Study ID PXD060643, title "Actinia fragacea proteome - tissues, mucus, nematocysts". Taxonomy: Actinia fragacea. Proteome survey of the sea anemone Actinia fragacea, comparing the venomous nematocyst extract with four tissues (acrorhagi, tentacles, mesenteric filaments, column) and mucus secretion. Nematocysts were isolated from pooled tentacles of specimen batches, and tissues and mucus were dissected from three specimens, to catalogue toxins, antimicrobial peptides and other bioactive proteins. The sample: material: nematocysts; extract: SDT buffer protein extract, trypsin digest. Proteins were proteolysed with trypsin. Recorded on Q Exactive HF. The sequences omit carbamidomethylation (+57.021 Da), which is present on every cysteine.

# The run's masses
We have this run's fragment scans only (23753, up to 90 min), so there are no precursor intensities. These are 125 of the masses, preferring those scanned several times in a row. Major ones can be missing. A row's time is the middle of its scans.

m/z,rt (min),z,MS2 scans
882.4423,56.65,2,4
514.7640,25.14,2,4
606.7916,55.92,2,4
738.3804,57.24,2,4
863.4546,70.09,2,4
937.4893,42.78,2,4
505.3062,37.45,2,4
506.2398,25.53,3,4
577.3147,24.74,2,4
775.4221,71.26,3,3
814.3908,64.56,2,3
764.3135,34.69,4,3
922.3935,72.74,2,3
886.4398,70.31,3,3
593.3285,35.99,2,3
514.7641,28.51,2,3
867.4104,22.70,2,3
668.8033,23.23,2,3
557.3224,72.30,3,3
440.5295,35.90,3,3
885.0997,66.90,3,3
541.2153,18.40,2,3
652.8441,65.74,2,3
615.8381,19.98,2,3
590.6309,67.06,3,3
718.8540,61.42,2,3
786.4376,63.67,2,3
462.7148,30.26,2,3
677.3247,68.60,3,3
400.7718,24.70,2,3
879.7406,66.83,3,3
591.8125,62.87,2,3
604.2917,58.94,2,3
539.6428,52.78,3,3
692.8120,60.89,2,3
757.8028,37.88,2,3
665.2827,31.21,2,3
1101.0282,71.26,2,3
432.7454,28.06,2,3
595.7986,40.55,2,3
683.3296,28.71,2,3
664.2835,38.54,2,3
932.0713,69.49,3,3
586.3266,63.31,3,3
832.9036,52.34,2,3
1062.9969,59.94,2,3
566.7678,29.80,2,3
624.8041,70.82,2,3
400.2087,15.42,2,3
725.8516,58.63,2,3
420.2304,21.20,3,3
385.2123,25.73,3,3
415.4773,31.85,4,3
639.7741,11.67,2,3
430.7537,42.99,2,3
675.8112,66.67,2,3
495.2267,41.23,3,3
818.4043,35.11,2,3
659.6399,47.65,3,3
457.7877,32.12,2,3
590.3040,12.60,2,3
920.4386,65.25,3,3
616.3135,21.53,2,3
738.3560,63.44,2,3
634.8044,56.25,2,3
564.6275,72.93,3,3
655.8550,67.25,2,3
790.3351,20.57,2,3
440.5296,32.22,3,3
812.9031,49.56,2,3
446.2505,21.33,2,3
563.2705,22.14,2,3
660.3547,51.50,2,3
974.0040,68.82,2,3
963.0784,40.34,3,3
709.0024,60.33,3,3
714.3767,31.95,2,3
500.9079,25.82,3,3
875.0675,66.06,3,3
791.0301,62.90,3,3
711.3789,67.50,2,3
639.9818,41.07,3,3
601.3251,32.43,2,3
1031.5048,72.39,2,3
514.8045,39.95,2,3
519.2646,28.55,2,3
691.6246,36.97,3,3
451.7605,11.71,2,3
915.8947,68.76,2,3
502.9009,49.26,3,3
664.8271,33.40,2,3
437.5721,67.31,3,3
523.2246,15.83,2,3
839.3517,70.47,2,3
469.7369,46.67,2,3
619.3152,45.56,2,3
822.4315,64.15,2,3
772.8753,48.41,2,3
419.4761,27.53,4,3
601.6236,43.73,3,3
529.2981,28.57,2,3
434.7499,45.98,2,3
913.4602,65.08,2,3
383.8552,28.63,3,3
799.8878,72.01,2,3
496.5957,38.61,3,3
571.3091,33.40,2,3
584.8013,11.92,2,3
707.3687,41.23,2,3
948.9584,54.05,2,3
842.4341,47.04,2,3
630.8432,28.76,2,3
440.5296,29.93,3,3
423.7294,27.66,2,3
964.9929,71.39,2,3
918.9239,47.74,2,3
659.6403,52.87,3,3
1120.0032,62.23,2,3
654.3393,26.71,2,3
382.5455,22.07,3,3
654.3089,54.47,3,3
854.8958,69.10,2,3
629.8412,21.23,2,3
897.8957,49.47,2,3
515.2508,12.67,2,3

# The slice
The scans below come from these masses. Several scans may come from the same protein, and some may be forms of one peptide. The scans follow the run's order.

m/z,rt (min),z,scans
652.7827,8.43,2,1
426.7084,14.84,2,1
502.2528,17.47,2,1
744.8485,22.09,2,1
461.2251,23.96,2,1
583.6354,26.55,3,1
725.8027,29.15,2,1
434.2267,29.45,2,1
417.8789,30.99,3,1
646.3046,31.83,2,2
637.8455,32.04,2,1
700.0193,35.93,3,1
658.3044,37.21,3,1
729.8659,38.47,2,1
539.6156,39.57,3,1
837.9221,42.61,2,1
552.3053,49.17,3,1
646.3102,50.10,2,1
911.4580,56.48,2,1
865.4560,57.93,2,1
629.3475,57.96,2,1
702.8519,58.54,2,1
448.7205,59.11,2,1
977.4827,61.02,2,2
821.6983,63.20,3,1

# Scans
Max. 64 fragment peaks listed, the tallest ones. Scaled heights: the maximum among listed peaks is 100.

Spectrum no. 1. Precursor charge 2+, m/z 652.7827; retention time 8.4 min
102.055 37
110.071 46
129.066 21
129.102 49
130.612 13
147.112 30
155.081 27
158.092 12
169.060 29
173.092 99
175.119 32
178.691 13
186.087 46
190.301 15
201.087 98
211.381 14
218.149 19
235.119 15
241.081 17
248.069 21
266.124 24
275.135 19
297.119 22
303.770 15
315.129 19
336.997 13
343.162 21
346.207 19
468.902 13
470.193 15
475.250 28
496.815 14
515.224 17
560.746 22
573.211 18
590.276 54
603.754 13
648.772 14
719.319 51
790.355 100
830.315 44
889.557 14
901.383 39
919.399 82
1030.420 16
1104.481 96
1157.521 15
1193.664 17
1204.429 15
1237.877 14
Sequences that fit:
1. AEGQEAEDEQAK	secure
Fragment matches: imm E (102.055); y1-H2O (129.102); y1 (147.112); internal GQ-CO (158.092); a2 (173.092); internal GQ (186.087); b2 (201.087); y2 (218.149); internal EGQ-H2O (297.119); internal EGQ (315.129); y3 (346.207); y4 (475.250); y9-H2O^2 (515.224); y5 (590.276); y6 (719.319); y7 (790.355); b8 (830.315); y8-H2O (901.383); y8 (919.399); y10 (1104.481)

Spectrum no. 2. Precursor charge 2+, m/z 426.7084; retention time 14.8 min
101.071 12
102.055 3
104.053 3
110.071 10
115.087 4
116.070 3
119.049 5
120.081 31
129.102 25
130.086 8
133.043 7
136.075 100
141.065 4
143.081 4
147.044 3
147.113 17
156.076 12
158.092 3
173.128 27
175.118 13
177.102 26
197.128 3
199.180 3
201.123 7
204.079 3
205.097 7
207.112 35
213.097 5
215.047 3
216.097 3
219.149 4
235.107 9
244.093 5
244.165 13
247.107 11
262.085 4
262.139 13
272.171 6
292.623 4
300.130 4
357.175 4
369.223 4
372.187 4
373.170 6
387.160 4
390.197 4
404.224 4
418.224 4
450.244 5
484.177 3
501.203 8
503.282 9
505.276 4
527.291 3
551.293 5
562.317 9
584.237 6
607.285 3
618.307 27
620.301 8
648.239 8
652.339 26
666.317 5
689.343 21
Sequences that fit:
1. YADLQDK	secure
Fragment matches: imm Q (101.071); y1-H2O (129.102); y1-NH3 (130.086); imm Y (136.075); y1 (147.113); a2 (207.112); b2 (235.107); y2 (262.139); internal DLQ (357.175); y3-H2O (372.187); y3-NH3 (373.170); y3 (390.197); y4 (503.282); y5 (618.307); y6 (689.343)

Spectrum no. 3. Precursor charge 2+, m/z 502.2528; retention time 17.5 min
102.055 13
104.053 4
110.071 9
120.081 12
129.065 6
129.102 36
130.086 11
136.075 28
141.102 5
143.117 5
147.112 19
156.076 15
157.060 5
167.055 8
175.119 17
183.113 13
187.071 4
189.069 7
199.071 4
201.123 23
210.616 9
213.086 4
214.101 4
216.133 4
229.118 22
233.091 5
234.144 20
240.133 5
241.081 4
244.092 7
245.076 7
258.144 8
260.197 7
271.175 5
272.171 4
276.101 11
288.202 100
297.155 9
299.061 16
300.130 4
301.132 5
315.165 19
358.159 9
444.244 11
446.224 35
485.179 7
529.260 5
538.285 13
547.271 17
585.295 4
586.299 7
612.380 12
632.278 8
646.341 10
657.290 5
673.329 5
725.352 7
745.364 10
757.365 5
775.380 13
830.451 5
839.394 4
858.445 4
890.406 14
Sequences that fit:
1. LDEVTPDSK	secure
Fragment matches: imm E (102.055); y1-H2O (129.102); y1-NH3 (130.086); y1 (147.112); a2 (201.123); y2-H2O (216.133); b2 (229.118); y2 (234.144); b3 (358.159); y4 (446.224); y5-H2O (529.260); y5 (547.271); y6 (646.341); y7-H2O (757.365); y7 (775.380); y8 (890.406)

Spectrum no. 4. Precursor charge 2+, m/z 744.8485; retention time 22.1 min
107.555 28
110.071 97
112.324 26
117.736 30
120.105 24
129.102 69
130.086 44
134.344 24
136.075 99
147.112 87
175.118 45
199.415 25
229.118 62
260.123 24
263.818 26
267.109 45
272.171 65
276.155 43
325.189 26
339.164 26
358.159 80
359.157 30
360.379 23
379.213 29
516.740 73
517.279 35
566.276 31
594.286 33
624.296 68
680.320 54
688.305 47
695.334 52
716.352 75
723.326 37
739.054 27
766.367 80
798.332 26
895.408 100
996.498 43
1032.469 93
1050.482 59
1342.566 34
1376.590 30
Sequences that fit:
1. IDEVHEAAGQYEK	secure
Fragment matches: imm H (110.071); y1-H2O (129.102); y1-NH3 (130.086); imm Y (136.075); y1 (147.112); b2 (229.118); internal HE (267.109); y2 (276.155); y6-H2O^2 (339.164); b3 (358.159); y9^2 (516.740); y10^2 (566.276); b5 (594.286); y5 (624.296); y12^2 (688.305); y6 (695.334); b6 (723.326); y7 (766.367); y8 (895.408); y9 (1032.469); b10 (1050.482)

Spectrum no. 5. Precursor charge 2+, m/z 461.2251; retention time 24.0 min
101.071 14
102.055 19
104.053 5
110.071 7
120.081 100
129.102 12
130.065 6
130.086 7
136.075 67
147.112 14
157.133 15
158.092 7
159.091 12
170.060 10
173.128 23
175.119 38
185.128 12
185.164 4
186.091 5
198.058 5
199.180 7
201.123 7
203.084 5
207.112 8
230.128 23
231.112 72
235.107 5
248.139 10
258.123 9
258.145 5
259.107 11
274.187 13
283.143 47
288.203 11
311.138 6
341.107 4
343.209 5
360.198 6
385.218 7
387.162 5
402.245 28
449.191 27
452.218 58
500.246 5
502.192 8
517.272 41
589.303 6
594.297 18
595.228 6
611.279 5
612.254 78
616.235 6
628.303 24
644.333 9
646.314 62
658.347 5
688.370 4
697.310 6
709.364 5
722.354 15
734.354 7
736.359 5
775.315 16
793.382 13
Sequences that fit:
1. QFEDNLR	secure
Fragment matches: a1 (101.071); imm E (102.055); imm F (120.081); y1-NH3 (158.092); y1 (175.119); a2 (248.139); b2-H2O (258.123); b2-NH3 (259.107); y2 (288.203); y3-NH3 (385.218); b3-H2O (387.162); y3 (402.245); precursor-H2O^2 (452.218); y4-NH3 (500.246); b4-H2O (502.192); y4 (517.272); b5-H2O (616.235); y5-H2O (628.303); y5 (646.314); y6 (793.382)

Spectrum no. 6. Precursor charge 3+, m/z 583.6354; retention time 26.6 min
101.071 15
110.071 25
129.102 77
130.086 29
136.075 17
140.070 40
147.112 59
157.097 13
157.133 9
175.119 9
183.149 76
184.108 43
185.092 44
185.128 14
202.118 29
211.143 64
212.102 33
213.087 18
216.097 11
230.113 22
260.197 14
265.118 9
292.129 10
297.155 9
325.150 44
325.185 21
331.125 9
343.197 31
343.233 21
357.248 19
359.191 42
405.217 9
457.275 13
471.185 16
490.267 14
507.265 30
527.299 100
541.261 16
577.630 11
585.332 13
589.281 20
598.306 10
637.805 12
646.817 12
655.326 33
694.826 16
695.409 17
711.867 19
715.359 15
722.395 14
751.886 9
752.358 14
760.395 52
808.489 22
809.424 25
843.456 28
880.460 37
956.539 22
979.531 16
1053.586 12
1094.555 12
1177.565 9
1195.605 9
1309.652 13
Sequences that fit:
1. QTPLNTDVASHQNPVK	secure
Fragment matches: a1 (101.071); imm H (110.071); y1-H2O (129.102); y1-NH3 (130.086); y1 (147.112); a2 (202.118); b2-H2O (212.102); b2-NH3 (213.087); b2 (230.113); internal PLN (325.185); internal NTD (331.125); y3 (343.233); y7^2 (405.217); y4 (457.275); y9^2 (490.267); y14^3 (507.265); internal PLNTD (541.261); precursor-H2O^3 (577.630); y5 (585.332); y11^2 (598.306); b12-H2O^2 (637.805); b12^2 (646.817); y12^2 (655.326); b13-H2O^2 (694.826); y13^2 (711.867); y6 (722.395); y14-NH3^2 (751.886); b14^2 (752.358); y14^2 (760.395); y7 (809.424); y8 (880.460); y9 (979.531); y10 (1094.555); y11 (1195.605); y12 (1309.652)

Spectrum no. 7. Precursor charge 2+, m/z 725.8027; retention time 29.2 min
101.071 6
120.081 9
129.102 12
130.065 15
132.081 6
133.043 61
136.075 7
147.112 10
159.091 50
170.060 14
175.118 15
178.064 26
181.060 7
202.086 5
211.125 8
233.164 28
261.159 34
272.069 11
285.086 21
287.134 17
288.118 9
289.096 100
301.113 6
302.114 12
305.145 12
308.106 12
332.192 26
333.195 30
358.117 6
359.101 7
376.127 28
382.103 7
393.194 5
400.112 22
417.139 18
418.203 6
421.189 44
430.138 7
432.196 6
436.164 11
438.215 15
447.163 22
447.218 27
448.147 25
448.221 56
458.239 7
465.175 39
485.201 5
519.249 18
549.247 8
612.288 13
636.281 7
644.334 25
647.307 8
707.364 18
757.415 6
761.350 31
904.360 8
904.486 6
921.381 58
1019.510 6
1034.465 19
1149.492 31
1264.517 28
Sequences that fit:
1. WDDLCNQTNER	secure
Fragment matches: imm Q (101.071); imm C(cam) (133.043); imm W (159.091); y1 (175.118); y2-NH3 (287.134); b2 (302.114); b3 (417.139); y3 (418.203); y4 (519.249); y5 (647.307); y6 (761.350); y7-NH3 (904.360); y7 (921.381); y8 (1034.465); y9 (1149.492); y10 (1264.517)

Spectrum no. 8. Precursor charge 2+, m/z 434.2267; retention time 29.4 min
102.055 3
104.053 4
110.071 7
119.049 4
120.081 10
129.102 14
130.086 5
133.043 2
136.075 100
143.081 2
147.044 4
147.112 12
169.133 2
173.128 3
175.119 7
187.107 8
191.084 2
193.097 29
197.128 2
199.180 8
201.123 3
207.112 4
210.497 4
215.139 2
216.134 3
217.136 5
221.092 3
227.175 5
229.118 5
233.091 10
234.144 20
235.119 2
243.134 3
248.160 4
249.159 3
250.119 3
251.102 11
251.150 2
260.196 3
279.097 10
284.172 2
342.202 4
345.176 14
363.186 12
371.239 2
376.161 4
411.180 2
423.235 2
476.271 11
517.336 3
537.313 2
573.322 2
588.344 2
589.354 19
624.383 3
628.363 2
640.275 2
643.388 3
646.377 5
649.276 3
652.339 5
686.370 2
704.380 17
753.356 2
Sequences that fit:
1. YDLIESK	secure
Fragment matches: imm E (102.055); y1-H2O (129.102); y1-NH3 (130.086); imm Y (136.075); y1 (147.112); internal LI-CO (199.180); internal DL-CO (201.123); internal IE-CO (215.139); y2-H2O (216.134); internal LI (227.175); internal DL (229.118); y2 (234.144); internal IE (243.134); a2 (251.102); b2 (279.097); internal DLI (342.202); y3-H2O (345.176); y3 (363.186); y4 (476.271); y5 (589.354); y6-H2O (686.370); y6 (704.380)

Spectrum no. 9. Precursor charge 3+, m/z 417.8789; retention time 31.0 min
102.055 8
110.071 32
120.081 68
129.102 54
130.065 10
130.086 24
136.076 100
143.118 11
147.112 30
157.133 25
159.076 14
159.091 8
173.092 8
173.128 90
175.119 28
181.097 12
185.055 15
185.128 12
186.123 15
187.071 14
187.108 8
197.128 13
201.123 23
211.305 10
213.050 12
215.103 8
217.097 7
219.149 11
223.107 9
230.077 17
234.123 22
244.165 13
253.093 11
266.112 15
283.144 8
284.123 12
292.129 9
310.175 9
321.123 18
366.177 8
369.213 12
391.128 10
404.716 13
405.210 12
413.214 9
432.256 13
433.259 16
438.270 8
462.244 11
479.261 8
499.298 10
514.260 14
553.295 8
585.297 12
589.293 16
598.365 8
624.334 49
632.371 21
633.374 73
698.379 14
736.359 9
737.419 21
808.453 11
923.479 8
Sequences that fit:
1. DNVDALADKYK	secure
Fragment matches: y1-H2O (129.102); y1-NH3 (130.086); imm Y (136.076); y1 (147.112); b2-NH3 (213.050); b2 (230.077); y2 (310.175); y6^2 (369.213); y3 (438.270); y8^2 (462.244); y4 (553.295); y5 (624.334); y6 (737.419); y7 (808.453); y8 (923.479)

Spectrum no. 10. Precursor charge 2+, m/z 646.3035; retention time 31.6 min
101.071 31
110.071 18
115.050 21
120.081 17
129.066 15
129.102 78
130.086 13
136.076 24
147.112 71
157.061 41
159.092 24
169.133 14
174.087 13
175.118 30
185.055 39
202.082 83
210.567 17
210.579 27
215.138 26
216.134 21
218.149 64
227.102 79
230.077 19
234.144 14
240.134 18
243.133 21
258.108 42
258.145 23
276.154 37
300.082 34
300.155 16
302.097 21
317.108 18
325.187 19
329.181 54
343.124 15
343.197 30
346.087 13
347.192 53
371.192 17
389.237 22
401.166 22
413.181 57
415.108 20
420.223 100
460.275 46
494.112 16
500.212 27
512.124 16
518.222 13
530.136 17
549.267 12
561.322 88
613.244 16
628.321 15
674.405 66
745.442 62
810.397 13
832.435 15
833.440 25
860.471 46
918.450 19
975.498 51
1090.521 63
Sequences that fit:
1. SNDDDALTIEAK	secure
Fragment matches: y1-H2O (129.102); y1-NH3 (130.086); y1 (147.112); a2 (174.087); b2-NH3 (185.055); b2 (202.082); internal LT (215.138); y2 (218.149); internal ND (230.077); internal IE (243.133); b3-NH3 (300.082); internal DAL (300.155); internal DDA (302.097); b3 (317.108); y3-H2O (329.181); internal DDD (346.087); y3 (347.192); b4-NH3 (415.108); y4 (460.275); b5-NH3 (530.136); y5 (561.322); y6 (674.405); y7 (745.442); y8 (860.471); y9 (975.498); y10 (1090.521)

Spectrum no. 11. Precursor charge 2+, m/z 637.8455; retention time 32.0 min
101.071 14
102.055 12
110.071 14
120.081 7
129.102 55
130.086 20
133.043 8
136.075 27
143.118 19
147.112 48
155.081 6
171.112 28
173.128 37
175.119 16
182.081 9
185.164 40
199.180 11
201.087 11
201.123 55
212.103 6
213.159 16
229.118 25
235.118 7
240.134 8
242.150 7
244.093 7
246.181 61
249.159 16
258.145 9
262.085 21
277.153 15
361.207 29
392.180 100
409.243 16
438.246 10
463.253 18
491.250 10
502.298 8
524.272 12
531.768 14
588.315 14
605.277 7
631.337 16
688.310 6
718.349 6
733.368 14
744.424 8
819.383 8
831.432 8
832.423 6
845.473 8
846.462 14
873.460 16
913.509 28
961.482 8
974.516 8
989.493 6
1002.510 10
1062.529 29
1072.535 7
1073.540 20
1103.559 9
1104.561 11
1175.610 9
Sequences that fit:
1. VLTDLKDDVEK	secure
Fragment matches: imm E (102.055); y1-H2O (129.102); y1-NH3 (130.086); y1 (147.112); a2 (185.164); b2 (213.159); y2-H2O (258.145); y9^2 (531.768); y10^2 (588.315); y5 (605.277); y6 (733.368); y7 (846.462); y8 (961.482); y9 (1062.529); y10 (1175.610)

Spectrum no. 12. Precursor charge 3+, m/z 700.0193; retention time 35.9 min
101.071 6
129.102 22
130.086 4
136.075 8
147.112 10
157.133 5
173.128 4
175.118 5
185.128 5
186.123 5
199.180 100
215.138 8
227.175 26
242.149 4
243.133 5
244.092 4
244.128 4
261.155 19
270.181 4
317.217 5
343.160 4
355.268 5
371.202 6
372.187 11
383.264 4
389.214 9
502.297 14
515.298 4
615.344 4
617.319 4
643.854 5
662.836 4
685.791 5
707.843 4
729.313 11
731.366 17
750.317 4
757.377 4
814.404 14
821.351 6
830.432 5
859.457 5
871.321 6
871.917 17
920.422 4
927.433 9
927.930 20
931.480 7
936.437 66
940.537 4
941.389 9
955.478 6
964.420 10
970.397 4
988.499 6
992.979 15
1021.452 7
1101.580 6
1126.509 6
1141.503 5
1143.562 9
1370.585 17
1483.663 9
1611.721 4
Sequences that fit:
1. LIEDNVRDPDTVNDIQNK	secure
Fragment matches: imm Q (101.071); y1-H2O (129.102); y1-NH3 (130.086); y1 (147.112); a2 (199.180); internal IE-CO (215.138); b2 (227.175); internal IQ (242.149); internal IE (243.133); y2-NH3 (244.128); y2 (261.155); internal NDI (343.160); y3-H2O (371.202); y3-NH3 (372.187); y3 (389.214); y4 (502.297); y5 (617.319); y12^2 (707.843); y6 (731.366); y13^2 (757.377); y14^2 (814.404); y7 (830.432); y15^2 (871.917); y16-H2O^2 (927.433); y16-NH3^2 (927.930); y8 (931.480); y16^2 (936.437); b8 (955.478); y17^2 (992.979); y10 (1143.562)

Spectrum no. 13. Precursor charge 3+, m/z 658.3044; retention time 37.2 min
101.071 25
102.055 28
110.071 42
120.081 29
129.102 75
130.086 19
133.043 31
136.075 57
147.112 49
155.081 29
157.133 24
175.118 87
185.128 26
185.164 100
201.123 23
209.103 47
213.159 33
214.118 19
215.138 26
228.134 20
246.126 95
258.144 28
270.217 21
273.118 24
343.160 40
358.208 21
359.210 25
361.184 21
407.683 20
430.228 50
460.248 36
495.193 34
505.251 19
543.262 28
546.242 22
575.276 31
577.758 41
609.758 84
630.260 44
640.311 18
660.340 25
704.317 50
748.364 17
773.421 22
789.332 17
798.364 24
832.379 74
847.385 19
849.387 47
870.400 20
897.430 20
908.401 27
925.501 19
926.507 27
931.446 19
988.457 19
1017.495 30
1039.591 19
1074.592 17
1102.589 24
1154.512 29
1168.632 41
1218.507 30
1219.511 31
Sequences that fit:
1. VNELSNDDPGVQEDVADR with an M+1 precursor	secure
Fragment matches: imm Q (101.071); imm E (102.055); y1 (175.118); b2 (214.118); y2-NH3 (273.118); b3 (343.160); y3 (361.184); y7-H2O^2 (407.683); y4 (460.248); y10^2 (543.262); y5 (575.276); y6 (704.317); y7 (832.379); y8 (931.446); y9 (988.457)

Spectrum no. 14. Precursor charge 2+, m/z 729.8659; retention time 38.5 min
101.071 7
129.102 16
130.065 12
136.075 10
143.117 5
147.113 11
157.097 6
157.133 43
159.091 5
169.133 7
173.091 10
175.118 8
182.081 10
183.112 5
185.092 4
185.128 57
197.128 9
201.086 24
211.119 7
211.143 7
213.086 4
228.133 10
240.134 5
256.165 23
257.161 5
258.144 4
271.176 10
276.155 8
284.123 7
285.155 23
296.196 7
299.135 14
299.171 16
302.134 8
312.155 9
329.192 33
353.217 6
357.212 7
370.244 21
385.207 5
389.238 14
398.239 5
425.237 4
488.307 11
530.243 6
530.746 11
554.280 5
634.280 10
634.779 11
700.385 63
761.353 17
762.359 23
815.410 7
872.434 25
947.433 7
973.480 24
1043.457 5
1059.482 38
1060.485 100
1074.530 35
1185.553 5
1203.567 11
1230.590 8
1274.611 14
Sequences that fit:
1. ALAETTGDPDVLEK	probable
Fragment matches: y1-H2O (129.102); y1 (147.113); a2 (157.133); b2 (185.128); b3 (256.165); y2-H2O (258.144); y2 (276.155); internal AET-H2O (284.123); internal AET (302.134); internal PDV (312.155); a4 (357.212); b4 (385.207); y3 (389.238); internal PDVL (425.237); y4 (488.307); internal PDVLE (554.280); y6 (700.385); y7 (815.410); y8 (872.434); y9 (973.480); y10 (1074.530); y11-H2O (1185.553); y11 (1203.567); y12 (1274.611)

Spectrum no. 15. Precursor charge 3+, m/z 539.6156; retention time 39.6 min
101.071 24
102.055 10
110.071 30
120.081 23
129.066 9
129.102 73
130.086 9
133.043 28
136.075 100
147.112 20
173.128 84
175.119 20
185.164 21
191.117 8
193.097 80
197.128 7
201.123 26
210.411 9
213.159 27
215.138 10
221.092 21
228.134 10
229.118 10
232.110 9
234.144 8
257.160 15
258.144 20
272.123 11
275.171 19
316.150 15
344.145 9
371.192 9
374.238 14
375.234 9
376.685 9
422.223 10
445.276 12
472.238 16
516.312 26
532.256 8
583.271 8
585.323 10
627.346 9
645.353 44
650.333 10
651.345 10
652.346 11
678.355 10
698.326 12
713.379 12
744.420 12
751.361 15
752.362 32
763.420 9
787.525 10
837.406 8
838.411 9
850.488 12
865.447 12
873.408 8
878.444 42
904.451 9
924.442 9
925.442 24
Sequences that fit:
1. LKDDIQCVEAAVQK	secure
Fragment matches: imm Q (101.071); imm E (102.055); y1-H2O (129.102); y1-NH3 (130.086); imm C(cam) (133.043); y1 (147.112); y2-H2O (257.160); y2-NH3 (258.144); y2 (275.171); y3 (374.238); y4 (445.276); b4 (472.238); y5 (516.312); b5 (585.323); y6-H2O (627.346); y6 (645.353); b6 (713.379); y7 (744.420); b7 (873.408); y8 (904.451)
Likely also present: GYAFNHSADFETVR, 3+, precursor 538.58. Ions: y1 (175.119); b2 (221.092); y3 (375.234); y5 (651.345); y7 (837.406); y8 (924.442)

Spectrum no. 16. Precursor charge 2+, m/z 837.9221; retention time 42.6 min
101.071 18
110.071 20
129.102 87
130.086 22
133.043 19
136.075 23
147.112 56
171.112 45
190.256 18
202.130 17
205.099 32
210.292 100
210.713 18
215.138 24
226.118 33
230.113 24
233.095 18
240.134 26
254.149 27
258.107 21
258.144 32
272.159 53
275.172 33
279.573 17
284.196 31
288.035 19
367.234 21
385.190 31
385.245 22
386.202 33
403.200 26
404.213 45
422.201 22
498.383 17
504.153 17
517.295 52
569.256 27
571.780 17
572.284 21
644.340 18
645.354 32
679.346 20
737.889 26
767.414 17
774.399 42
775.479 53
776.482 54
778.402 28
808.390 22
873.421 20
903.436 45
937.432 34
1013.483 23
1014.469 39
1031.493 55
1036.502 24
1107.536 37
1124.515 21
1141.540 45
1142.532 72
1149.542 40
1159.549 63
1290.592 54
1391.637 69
Sequences that fit:
1. IGITMQQEEQIEQK	secure
Fragment matches: imm Q (101.071); y1-H2O (129.102); y1-NH3 (130.086); y1 (147.112); b2 (171.112); internal TM-CO (205.099); internal IT (215.138); internal QE-CO (230.113); internal TM (233.095); internal GIT-H2O (254.149); internal QE (258.107); y2-NH3 (258.144); internal GIT (272.159); y2 (275.172); b3 (284.196); b4-H2O (367.234); b4 (385.245); y3-H2O (386.202); internal GITM (403.200); y3 (404.213); y4 (517.295); b6 (644.340); y5 (645.354); y6 (774.399); y7 (903.436); y8-H2O (1013.483); y8-NH3 (1014.469); y8 (1031.493); y9-NH3 (1142.532); y9 (1159.549); y10 (1290.592); y11 (1391.637)

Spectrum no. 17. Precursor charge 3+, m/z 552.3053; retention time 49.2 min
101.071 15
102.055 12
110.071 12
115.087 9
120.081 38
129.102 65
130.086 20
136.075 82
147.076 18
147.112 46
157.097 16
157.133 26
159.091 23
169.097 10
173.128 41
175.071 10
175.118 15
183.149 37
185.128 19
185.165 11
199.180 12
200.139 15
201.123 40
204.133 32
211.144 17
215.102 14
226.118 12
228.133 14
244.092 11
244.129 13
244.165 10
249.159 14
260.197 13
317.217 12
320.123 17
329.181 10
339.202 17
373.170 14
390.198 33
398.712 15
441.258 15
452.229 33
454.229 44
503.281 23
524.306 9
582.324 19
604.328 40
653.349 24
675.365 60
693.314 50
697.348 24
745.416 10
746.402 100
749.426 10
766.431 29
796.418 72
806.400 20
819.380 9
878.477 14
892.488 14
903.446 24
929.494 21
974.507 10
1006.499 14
Sequences that fit:
1. VDKPIQDIAATLNEK	secure
Fragment matches: imm Q (101.071); imm E (102.055); y1-H2O (129.102); y1-NH3 (130.086); y1 (147.112); b2 (215.102); internal AAT-H2O (226.118); internal AAT (244.129); y6-H2O^2 (329.181); internal PIQ (339.202); y3-NH3 (373.170); y3 (390.198); b7^2 (398.712); internal PIQD (454.229); y4 (503.281); y5 (604.328); y6 (675.365); y7 (746.402); b7 (796.418); y9 (974.507)

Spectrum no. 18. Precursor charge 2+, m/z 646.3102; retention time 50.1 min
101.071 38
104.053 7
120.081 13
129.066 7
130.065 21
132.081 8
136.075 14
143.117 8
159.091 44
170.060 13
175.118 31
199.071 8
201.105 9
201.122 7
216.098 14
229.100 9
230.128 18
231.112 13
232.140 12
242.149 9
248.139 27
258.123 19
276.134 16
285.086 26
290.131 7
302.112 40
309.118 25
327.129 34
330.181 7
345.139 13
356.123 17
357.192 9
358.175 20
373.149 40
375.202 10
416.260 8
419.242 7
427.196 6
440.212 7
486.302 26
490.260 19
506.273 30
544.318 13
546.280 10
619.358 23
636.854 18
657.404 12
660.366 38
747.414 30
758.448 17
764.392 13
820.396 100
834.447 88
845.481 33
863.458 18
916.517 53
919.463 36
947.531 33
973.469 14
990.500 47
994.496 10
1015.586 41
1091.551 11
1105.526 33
Sequences that fit:
1. WDAVCGLSVER	secure
Fragment matches: imm W (159.091); y1 (175.118); b2 (302.112); b3 (373.149); y4 (490.260); y6 (660.366); y7 (820.396); y8 (919.463); y9-NH3 (973.469); y9 (990.500); y10 (1105.526)
Likely also present: ESQLSQISMLR, 2+, precursor 646.34. Ions: b3 (345.139); y3 (419.242); y4 (506.273); y5 (619.358); y6 (747.414); y7 (834.447); y8 (947.531)

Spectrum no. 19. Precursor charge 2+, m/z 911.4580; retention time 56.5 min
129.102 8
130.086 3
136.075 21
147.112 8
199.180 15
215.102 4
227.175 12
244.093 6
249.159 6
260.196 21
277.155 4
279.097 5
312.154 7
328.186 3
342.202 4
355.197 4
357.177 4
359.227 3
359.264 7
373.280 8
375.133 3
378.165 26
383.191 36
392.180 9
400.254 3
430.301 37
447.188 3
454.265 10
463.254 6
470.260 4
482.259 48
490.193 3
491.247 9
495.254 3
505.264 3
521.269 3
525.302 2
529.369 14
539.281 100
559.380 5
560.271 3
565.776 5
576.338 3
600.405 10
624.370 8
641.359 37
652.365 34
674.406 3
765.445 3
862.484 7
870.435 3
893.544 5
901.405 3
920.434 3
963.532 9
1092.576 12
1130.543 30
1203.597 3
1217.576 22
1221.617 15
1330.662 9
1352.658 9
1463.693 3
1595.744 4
Sequences that fit:
1. LLDQMEETSTDTVVLK	secure
Fragment matches: y1-H2O (129.102); y1-NH3 (130.086); y1 (147.112); a2 (199.180); b2 (227.175); y2 (260.196); b3 (342.202); y3 (359.264); b4 (470.260); y5 (559.380); y6 (674.406); y8 (862.484); y9 (963.532); y10 (1092.576); y11-H2O (1203.597); y11 (1221.617); y12 (1352.658); y13-NH3 (1463.693); y14 (1595.744)

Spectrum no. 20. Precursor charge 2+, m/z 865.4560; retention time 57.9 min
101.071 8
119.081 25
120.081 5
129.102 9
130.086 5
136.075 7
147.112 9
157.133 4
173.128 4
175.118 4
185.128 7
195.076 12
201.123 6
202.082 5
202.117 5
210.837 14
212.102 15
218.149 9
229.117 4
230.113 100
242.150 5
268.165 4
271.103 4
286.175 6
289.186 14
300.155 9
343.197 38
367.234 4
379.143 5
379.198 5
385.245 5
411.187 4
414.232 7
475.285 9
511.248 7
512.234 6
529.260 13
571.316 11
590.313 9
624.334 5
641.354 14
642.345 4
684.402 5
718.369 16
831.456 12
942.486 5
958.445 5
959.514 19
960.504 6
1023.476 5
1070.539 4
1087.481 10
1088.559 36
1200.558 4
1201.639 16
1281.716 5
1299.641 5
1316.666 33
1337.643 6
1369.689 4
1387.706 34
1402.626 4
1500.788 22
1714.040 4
Sequences that fit: unidentified

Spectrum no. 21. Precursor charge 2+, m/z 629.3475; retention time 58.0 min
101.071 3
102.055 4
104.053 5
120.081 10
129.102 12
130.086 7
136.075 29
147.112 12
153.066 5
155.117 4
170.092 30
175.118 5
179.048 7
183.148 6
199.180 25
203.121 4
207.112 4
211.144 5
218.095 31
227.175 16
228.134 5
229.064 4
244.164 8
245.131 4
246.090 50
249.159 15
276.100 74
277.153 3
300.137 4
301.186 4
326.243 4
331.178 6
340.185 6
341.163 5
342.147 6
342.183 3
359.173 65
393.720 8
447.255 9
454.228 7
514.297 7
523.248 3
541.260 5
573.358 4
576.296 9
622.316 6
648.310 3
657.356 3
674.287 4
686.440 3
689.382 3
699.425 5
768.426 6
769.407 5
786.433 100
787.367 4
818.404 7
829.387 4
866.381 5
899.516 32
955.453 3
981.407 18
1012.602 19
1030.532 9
Sequences that fit:
1. NMLLPLENSVK	secure
Fragment matches: imm E (102.055); imm M (104.053); y1-H2O (129.102); y1-NH3 (130.086); y1 (147.112); internal LP-CO (183.148); internal LL-CO (199.180); internal LP (211.144); a2 (218.095); internal LL (227.175); b2-NH3 (229.064); internal ML (245.131); b2 (246.090); a3 (331.178); internal PLE (340.185); b3-H2O (341.163); b3-NH3 (342.147); b3 (359.173); y7^2 (393.720); y4 (447.255); internal PLEN (454.228); internal PLENS (541.260); y5 (576.296); y6 (689.382); y7-H2O (768.426); y7-NH3 (769.407); y7 (786.433); y8 (899.516); y9 (1012.602)

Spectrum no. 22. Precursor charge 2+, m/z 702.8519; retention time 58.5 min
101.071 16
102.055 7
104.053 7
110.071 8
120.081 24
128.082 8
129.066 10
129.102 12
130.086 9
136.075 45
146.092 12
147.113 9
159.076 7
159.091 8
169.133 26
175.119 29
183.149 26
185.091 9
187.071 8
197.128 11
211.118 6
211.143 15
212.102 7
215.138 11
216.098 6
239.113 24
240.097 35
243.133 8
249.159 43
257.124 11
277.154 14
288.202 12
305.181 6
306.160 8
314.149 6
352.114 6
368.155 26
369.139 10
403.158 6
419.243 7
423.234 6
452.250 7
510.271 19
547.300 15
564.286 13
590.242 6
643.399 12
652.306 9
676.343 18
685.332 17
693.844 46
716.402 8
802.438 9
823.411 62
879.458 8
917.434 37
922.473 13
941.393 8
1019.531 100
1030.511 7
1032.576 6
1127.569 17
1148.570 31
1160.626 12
Sequences that fit:
1. QQEPVFEQLMR	secure
Fragment matches: a1 (101.071); imm E (102.055); imm M (104.053); imm F (120.081); internal PV-CO (169.133); y1 (175.119); internal PV (197.128); b2-H2O (239.113); b2-NH3 (240.097); b2 (257.124); y2 (306.160); b3-H2O (368.155); b3-NH3 (369.139); y3 (419.243); y8^2 (510.271); y4 (547.300); y5 (676.343); precursor-H2O^2 (693.844); y6 (823.411); y7 (922.473); y8 (1019.531); y9 (1148.570)

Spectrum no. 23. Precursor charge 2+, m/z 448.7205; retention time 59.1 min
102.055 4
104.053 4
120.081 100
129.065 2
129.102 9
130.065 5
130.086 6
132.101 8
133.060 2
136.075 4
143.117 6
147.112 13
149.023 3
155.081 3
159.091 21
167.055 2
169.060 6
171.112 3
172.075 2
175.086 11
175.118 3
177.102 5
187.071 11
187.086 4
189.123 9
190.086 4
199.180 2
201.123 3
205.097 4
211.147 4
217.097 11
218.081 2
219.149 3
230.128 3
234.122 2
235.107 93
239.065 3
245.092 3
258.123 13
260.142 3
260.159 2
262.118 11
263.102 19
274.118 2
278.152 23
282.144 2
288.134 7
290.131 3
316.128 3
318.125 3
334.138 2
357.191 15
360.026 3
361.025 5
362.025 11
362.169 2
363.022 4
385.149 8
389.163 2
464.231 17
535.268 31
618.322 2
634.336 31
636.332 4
Sequences that fit:
1. DFVAWMK	secure
Fragment matches: imm M (104.053); imm F (120.081); y1-H2O (129.102); y1-NH3 (130.086); internal VA-CO (143.117); y1 (147.112); imm W (159.091); internal VA (171.112); internal AW-CO (230.128); a2 (235.107); b2-H2O (245.092); internal AW (258.123); y2-H2O (260.142); b2 (263.102); y2 (278.152); internal WM-CO (290.131); internal WM (318.125); internal VAW (357.191); b3 (362.169); internal AWM (389.163); y3 (464.231); y4 (535.268); y5 (634.336)

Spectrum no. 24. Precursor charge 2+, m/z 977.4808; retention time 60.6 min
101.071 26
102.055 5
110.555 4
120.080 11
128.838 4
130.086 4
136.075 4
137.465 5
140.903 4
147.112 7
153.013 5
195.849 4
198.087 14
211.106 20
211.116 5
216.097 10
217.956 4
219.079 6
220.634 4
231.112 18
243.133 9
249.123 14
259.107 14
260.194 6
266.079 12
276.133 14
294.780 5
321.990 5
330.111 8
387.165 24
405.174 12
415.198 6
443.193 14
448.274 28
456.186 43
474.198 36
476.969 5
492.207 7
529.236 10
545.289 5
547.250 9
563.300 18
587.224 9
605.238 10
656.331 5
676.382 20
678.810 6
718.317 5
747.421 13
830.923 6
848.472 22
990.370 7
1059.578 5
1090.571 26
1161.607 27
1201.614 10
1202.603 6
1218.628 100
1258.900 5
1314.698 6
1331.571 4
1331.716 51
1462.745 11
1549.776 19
Sequences that fit:
1. EFQSMLGANQTALDSTIK	secure
Fragment matches: imm Q (101.071); a1 (102.055); imm F (120.080); y1-NH3 (130.086); y1 (147.112); internal QS-H2O (198.087); internal QS (216.097); internal SM (219.079); a2 (249.123); b2-H2O (259.107); y2 (260.194); internal FQ (276.133); b3-H2O (387.165); b3 (405.174); y4 (448.274); b4-H2O (474.198); b4 (492.207); y5-H2O (545.289); y5 (563.300); b5-H2O (605.238); y6 (676.382); b6-H2O (718.317); y7 (747.421); y8 (848.472); y10 (1090.571); y11 (1161.607); y12-NH3 (1201.614); y12 (1218.628); y13-NH3 (1314.698); y13 (1331.716); y14 (1462.745); y15 (1549.776)

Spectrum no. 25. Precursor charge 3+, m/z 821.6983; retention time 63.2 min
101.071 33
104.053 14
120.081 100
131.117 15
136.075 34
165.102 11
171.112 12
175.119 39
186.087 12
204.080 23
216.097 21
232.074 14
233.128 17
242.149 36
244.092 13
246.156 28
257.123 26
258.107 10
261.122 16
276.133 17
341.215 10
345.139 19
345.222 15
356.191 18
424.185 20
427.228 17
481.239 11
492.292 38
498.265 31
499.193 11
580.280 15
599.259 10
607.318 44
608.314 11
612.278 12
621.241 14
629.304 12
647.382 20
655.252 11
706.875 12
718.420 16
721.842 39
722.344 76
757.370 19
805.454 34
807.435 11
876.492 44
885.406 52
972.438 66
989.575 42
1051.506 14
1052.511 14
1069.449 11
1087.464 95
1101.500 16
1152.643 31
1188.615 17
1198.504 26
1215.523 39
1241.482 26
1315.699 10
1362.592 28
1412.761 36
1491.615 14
Sequences that fit:
1. LQNAAMQSQEFQDSYDDFVAR	secure
Fragment matches: imm Q (101.071); imm M (104.053); imm F (120.081); imm Y (136.075); internal VA (171.112); y1 (175.119); internal NA (186.087); internal QS (216.097); b2 (242.149); internal QD (244.092); y2 (246.156); internal NAA (257.123); internal QE (258.107); internal FQ (276.133); internal SQE (345.139); y3 (345.222); b3 (356.191); b4 (427.228); b5-NH3 (481.239); y4 (492.292); b5 (498.265); y10-H2O^2 (599.259); y5 (607.318); b6-NH3 (612.278); b6 (629.304); y6 (722.344); b7 (757.370); y7 (885.406); y9-H2O (1069.449); y9 (1087.464); b10 (1101.500); y10-NH3 (1198.504); y10 (1215.523); y11 (1362.592)

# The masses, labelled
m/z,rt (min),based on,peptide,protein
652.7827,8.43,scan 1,AEGQEAEDEQAK,Nesprin-1-like (A0A6P8J3K3)
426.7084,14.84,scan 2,YADLQDK,Nesprin-1-like (A0A6P8J3K3)
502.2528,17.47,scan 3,LDEVTPDSK,Nesprin-1-like (A0A6P8J3K3)
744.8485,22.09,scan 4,IDEVHEAAGQYEK,Nesprin-1-like (A0A6P8J3K3)
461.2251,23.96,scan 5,QFEDNLR,Nesprin-1-like (A0A6P8J3K3)
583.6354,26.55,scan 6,QTPLNTDVASHQNPVK,Nesprin-1-like (A0A6P8J3K3)
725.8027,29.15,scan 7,WDDLCNQTNER,Nesprin-1-like (A0A6P8J3K3)
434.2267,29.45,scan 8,YDLIESK,Nesprin-1-like (A0A6P8J3K3)
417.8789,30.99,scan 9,DNVDALADKYK,Nesprin-1-like (A0A6P8J3K3)
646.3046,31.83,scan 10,SNDDDALTIEAK,Nesprin-1-like (A0A6P8J3K3)
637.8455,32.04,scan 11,VLTDLKDDVEK,Nesprin-1-like (A0A6P8J3K3)
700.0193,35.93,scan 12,LIEDNVRDPDTVNDIQNK,Nesprin-1-like (A0A6P8J3K3)
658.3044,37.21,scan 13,VNELSNDDPGVQEDVADR with an M+1 precursor,Nesprin-1-like (A0A6P8J3K3)
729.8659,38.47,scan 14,ALAETTGDPDVLEK,Nesprin-1-like (A0A6P8J3K3)
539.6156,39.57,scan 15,LKDDIQCVEAAVQK,Nesprin-1-like (A0A6P8J3K3)
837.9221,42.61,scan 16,IGITMQQEEQIEQK,Nesprin-1-like (A0A6P8J3K3)
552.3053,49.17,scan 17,VDKPIQDIAATLNEK,Nesprin-1-like (A0A6P8J3K3)
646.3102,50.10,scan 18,WDAVCGLSVER,Nesprin-1-like (A0A6P8J3K3)
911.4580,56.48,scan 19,LLDQMEETSTDTVVLK,Nesprin-1-like (A0A6P8J3K3)
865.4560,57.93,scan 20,unassigned,-
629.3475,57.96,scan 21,NMLLPLENSVK,Nesprin-1-like (A0A6P8J3K3)
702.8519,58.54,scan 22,QQEPVFEQLMR,Nesprin-1-like (A0A6P8J3K3)
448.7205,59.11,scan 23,DFVAWMK,Nesprin-1-like (A0A6P8J3K3)
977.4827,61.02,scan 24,EFQSMLGANQTALDSTIK,Nesprin-1-like (A0A6P8J3K3)
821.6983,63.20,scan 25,LQNAAMQSQEFQDSYDDFVAR,Nesprin-1-like (A0A6P8J3K3)

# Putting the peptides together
- Scans 1, 2, 3, 4, 5, 6, 7, 8, 9, 10, 11, 12, 13, 14, 15, 16, 17, 18, 19, 21, 22, 23, 24 and 25: 24 peptides of Nesprin-1-like (LOC116308019, A0A6P8J3K3, Actinia tenebrosa). These scans cover residues 6045-6055, 6427-6444, 6448-6462, 6760-6773, 6781-6787, 6922-6928, 7896-7908, 8186-8203, 8225-8245, 8382-8392, 8453-8466, 8515-8530, 8775-8783, 9410-9420, 9859-9865, 10041-10051, 11222-11233, 11343-11358, 11511-11524, 11825-11835, 12219-12236, 12245-12256, 12264-12274 and 12410-12416 of its 13081 residues.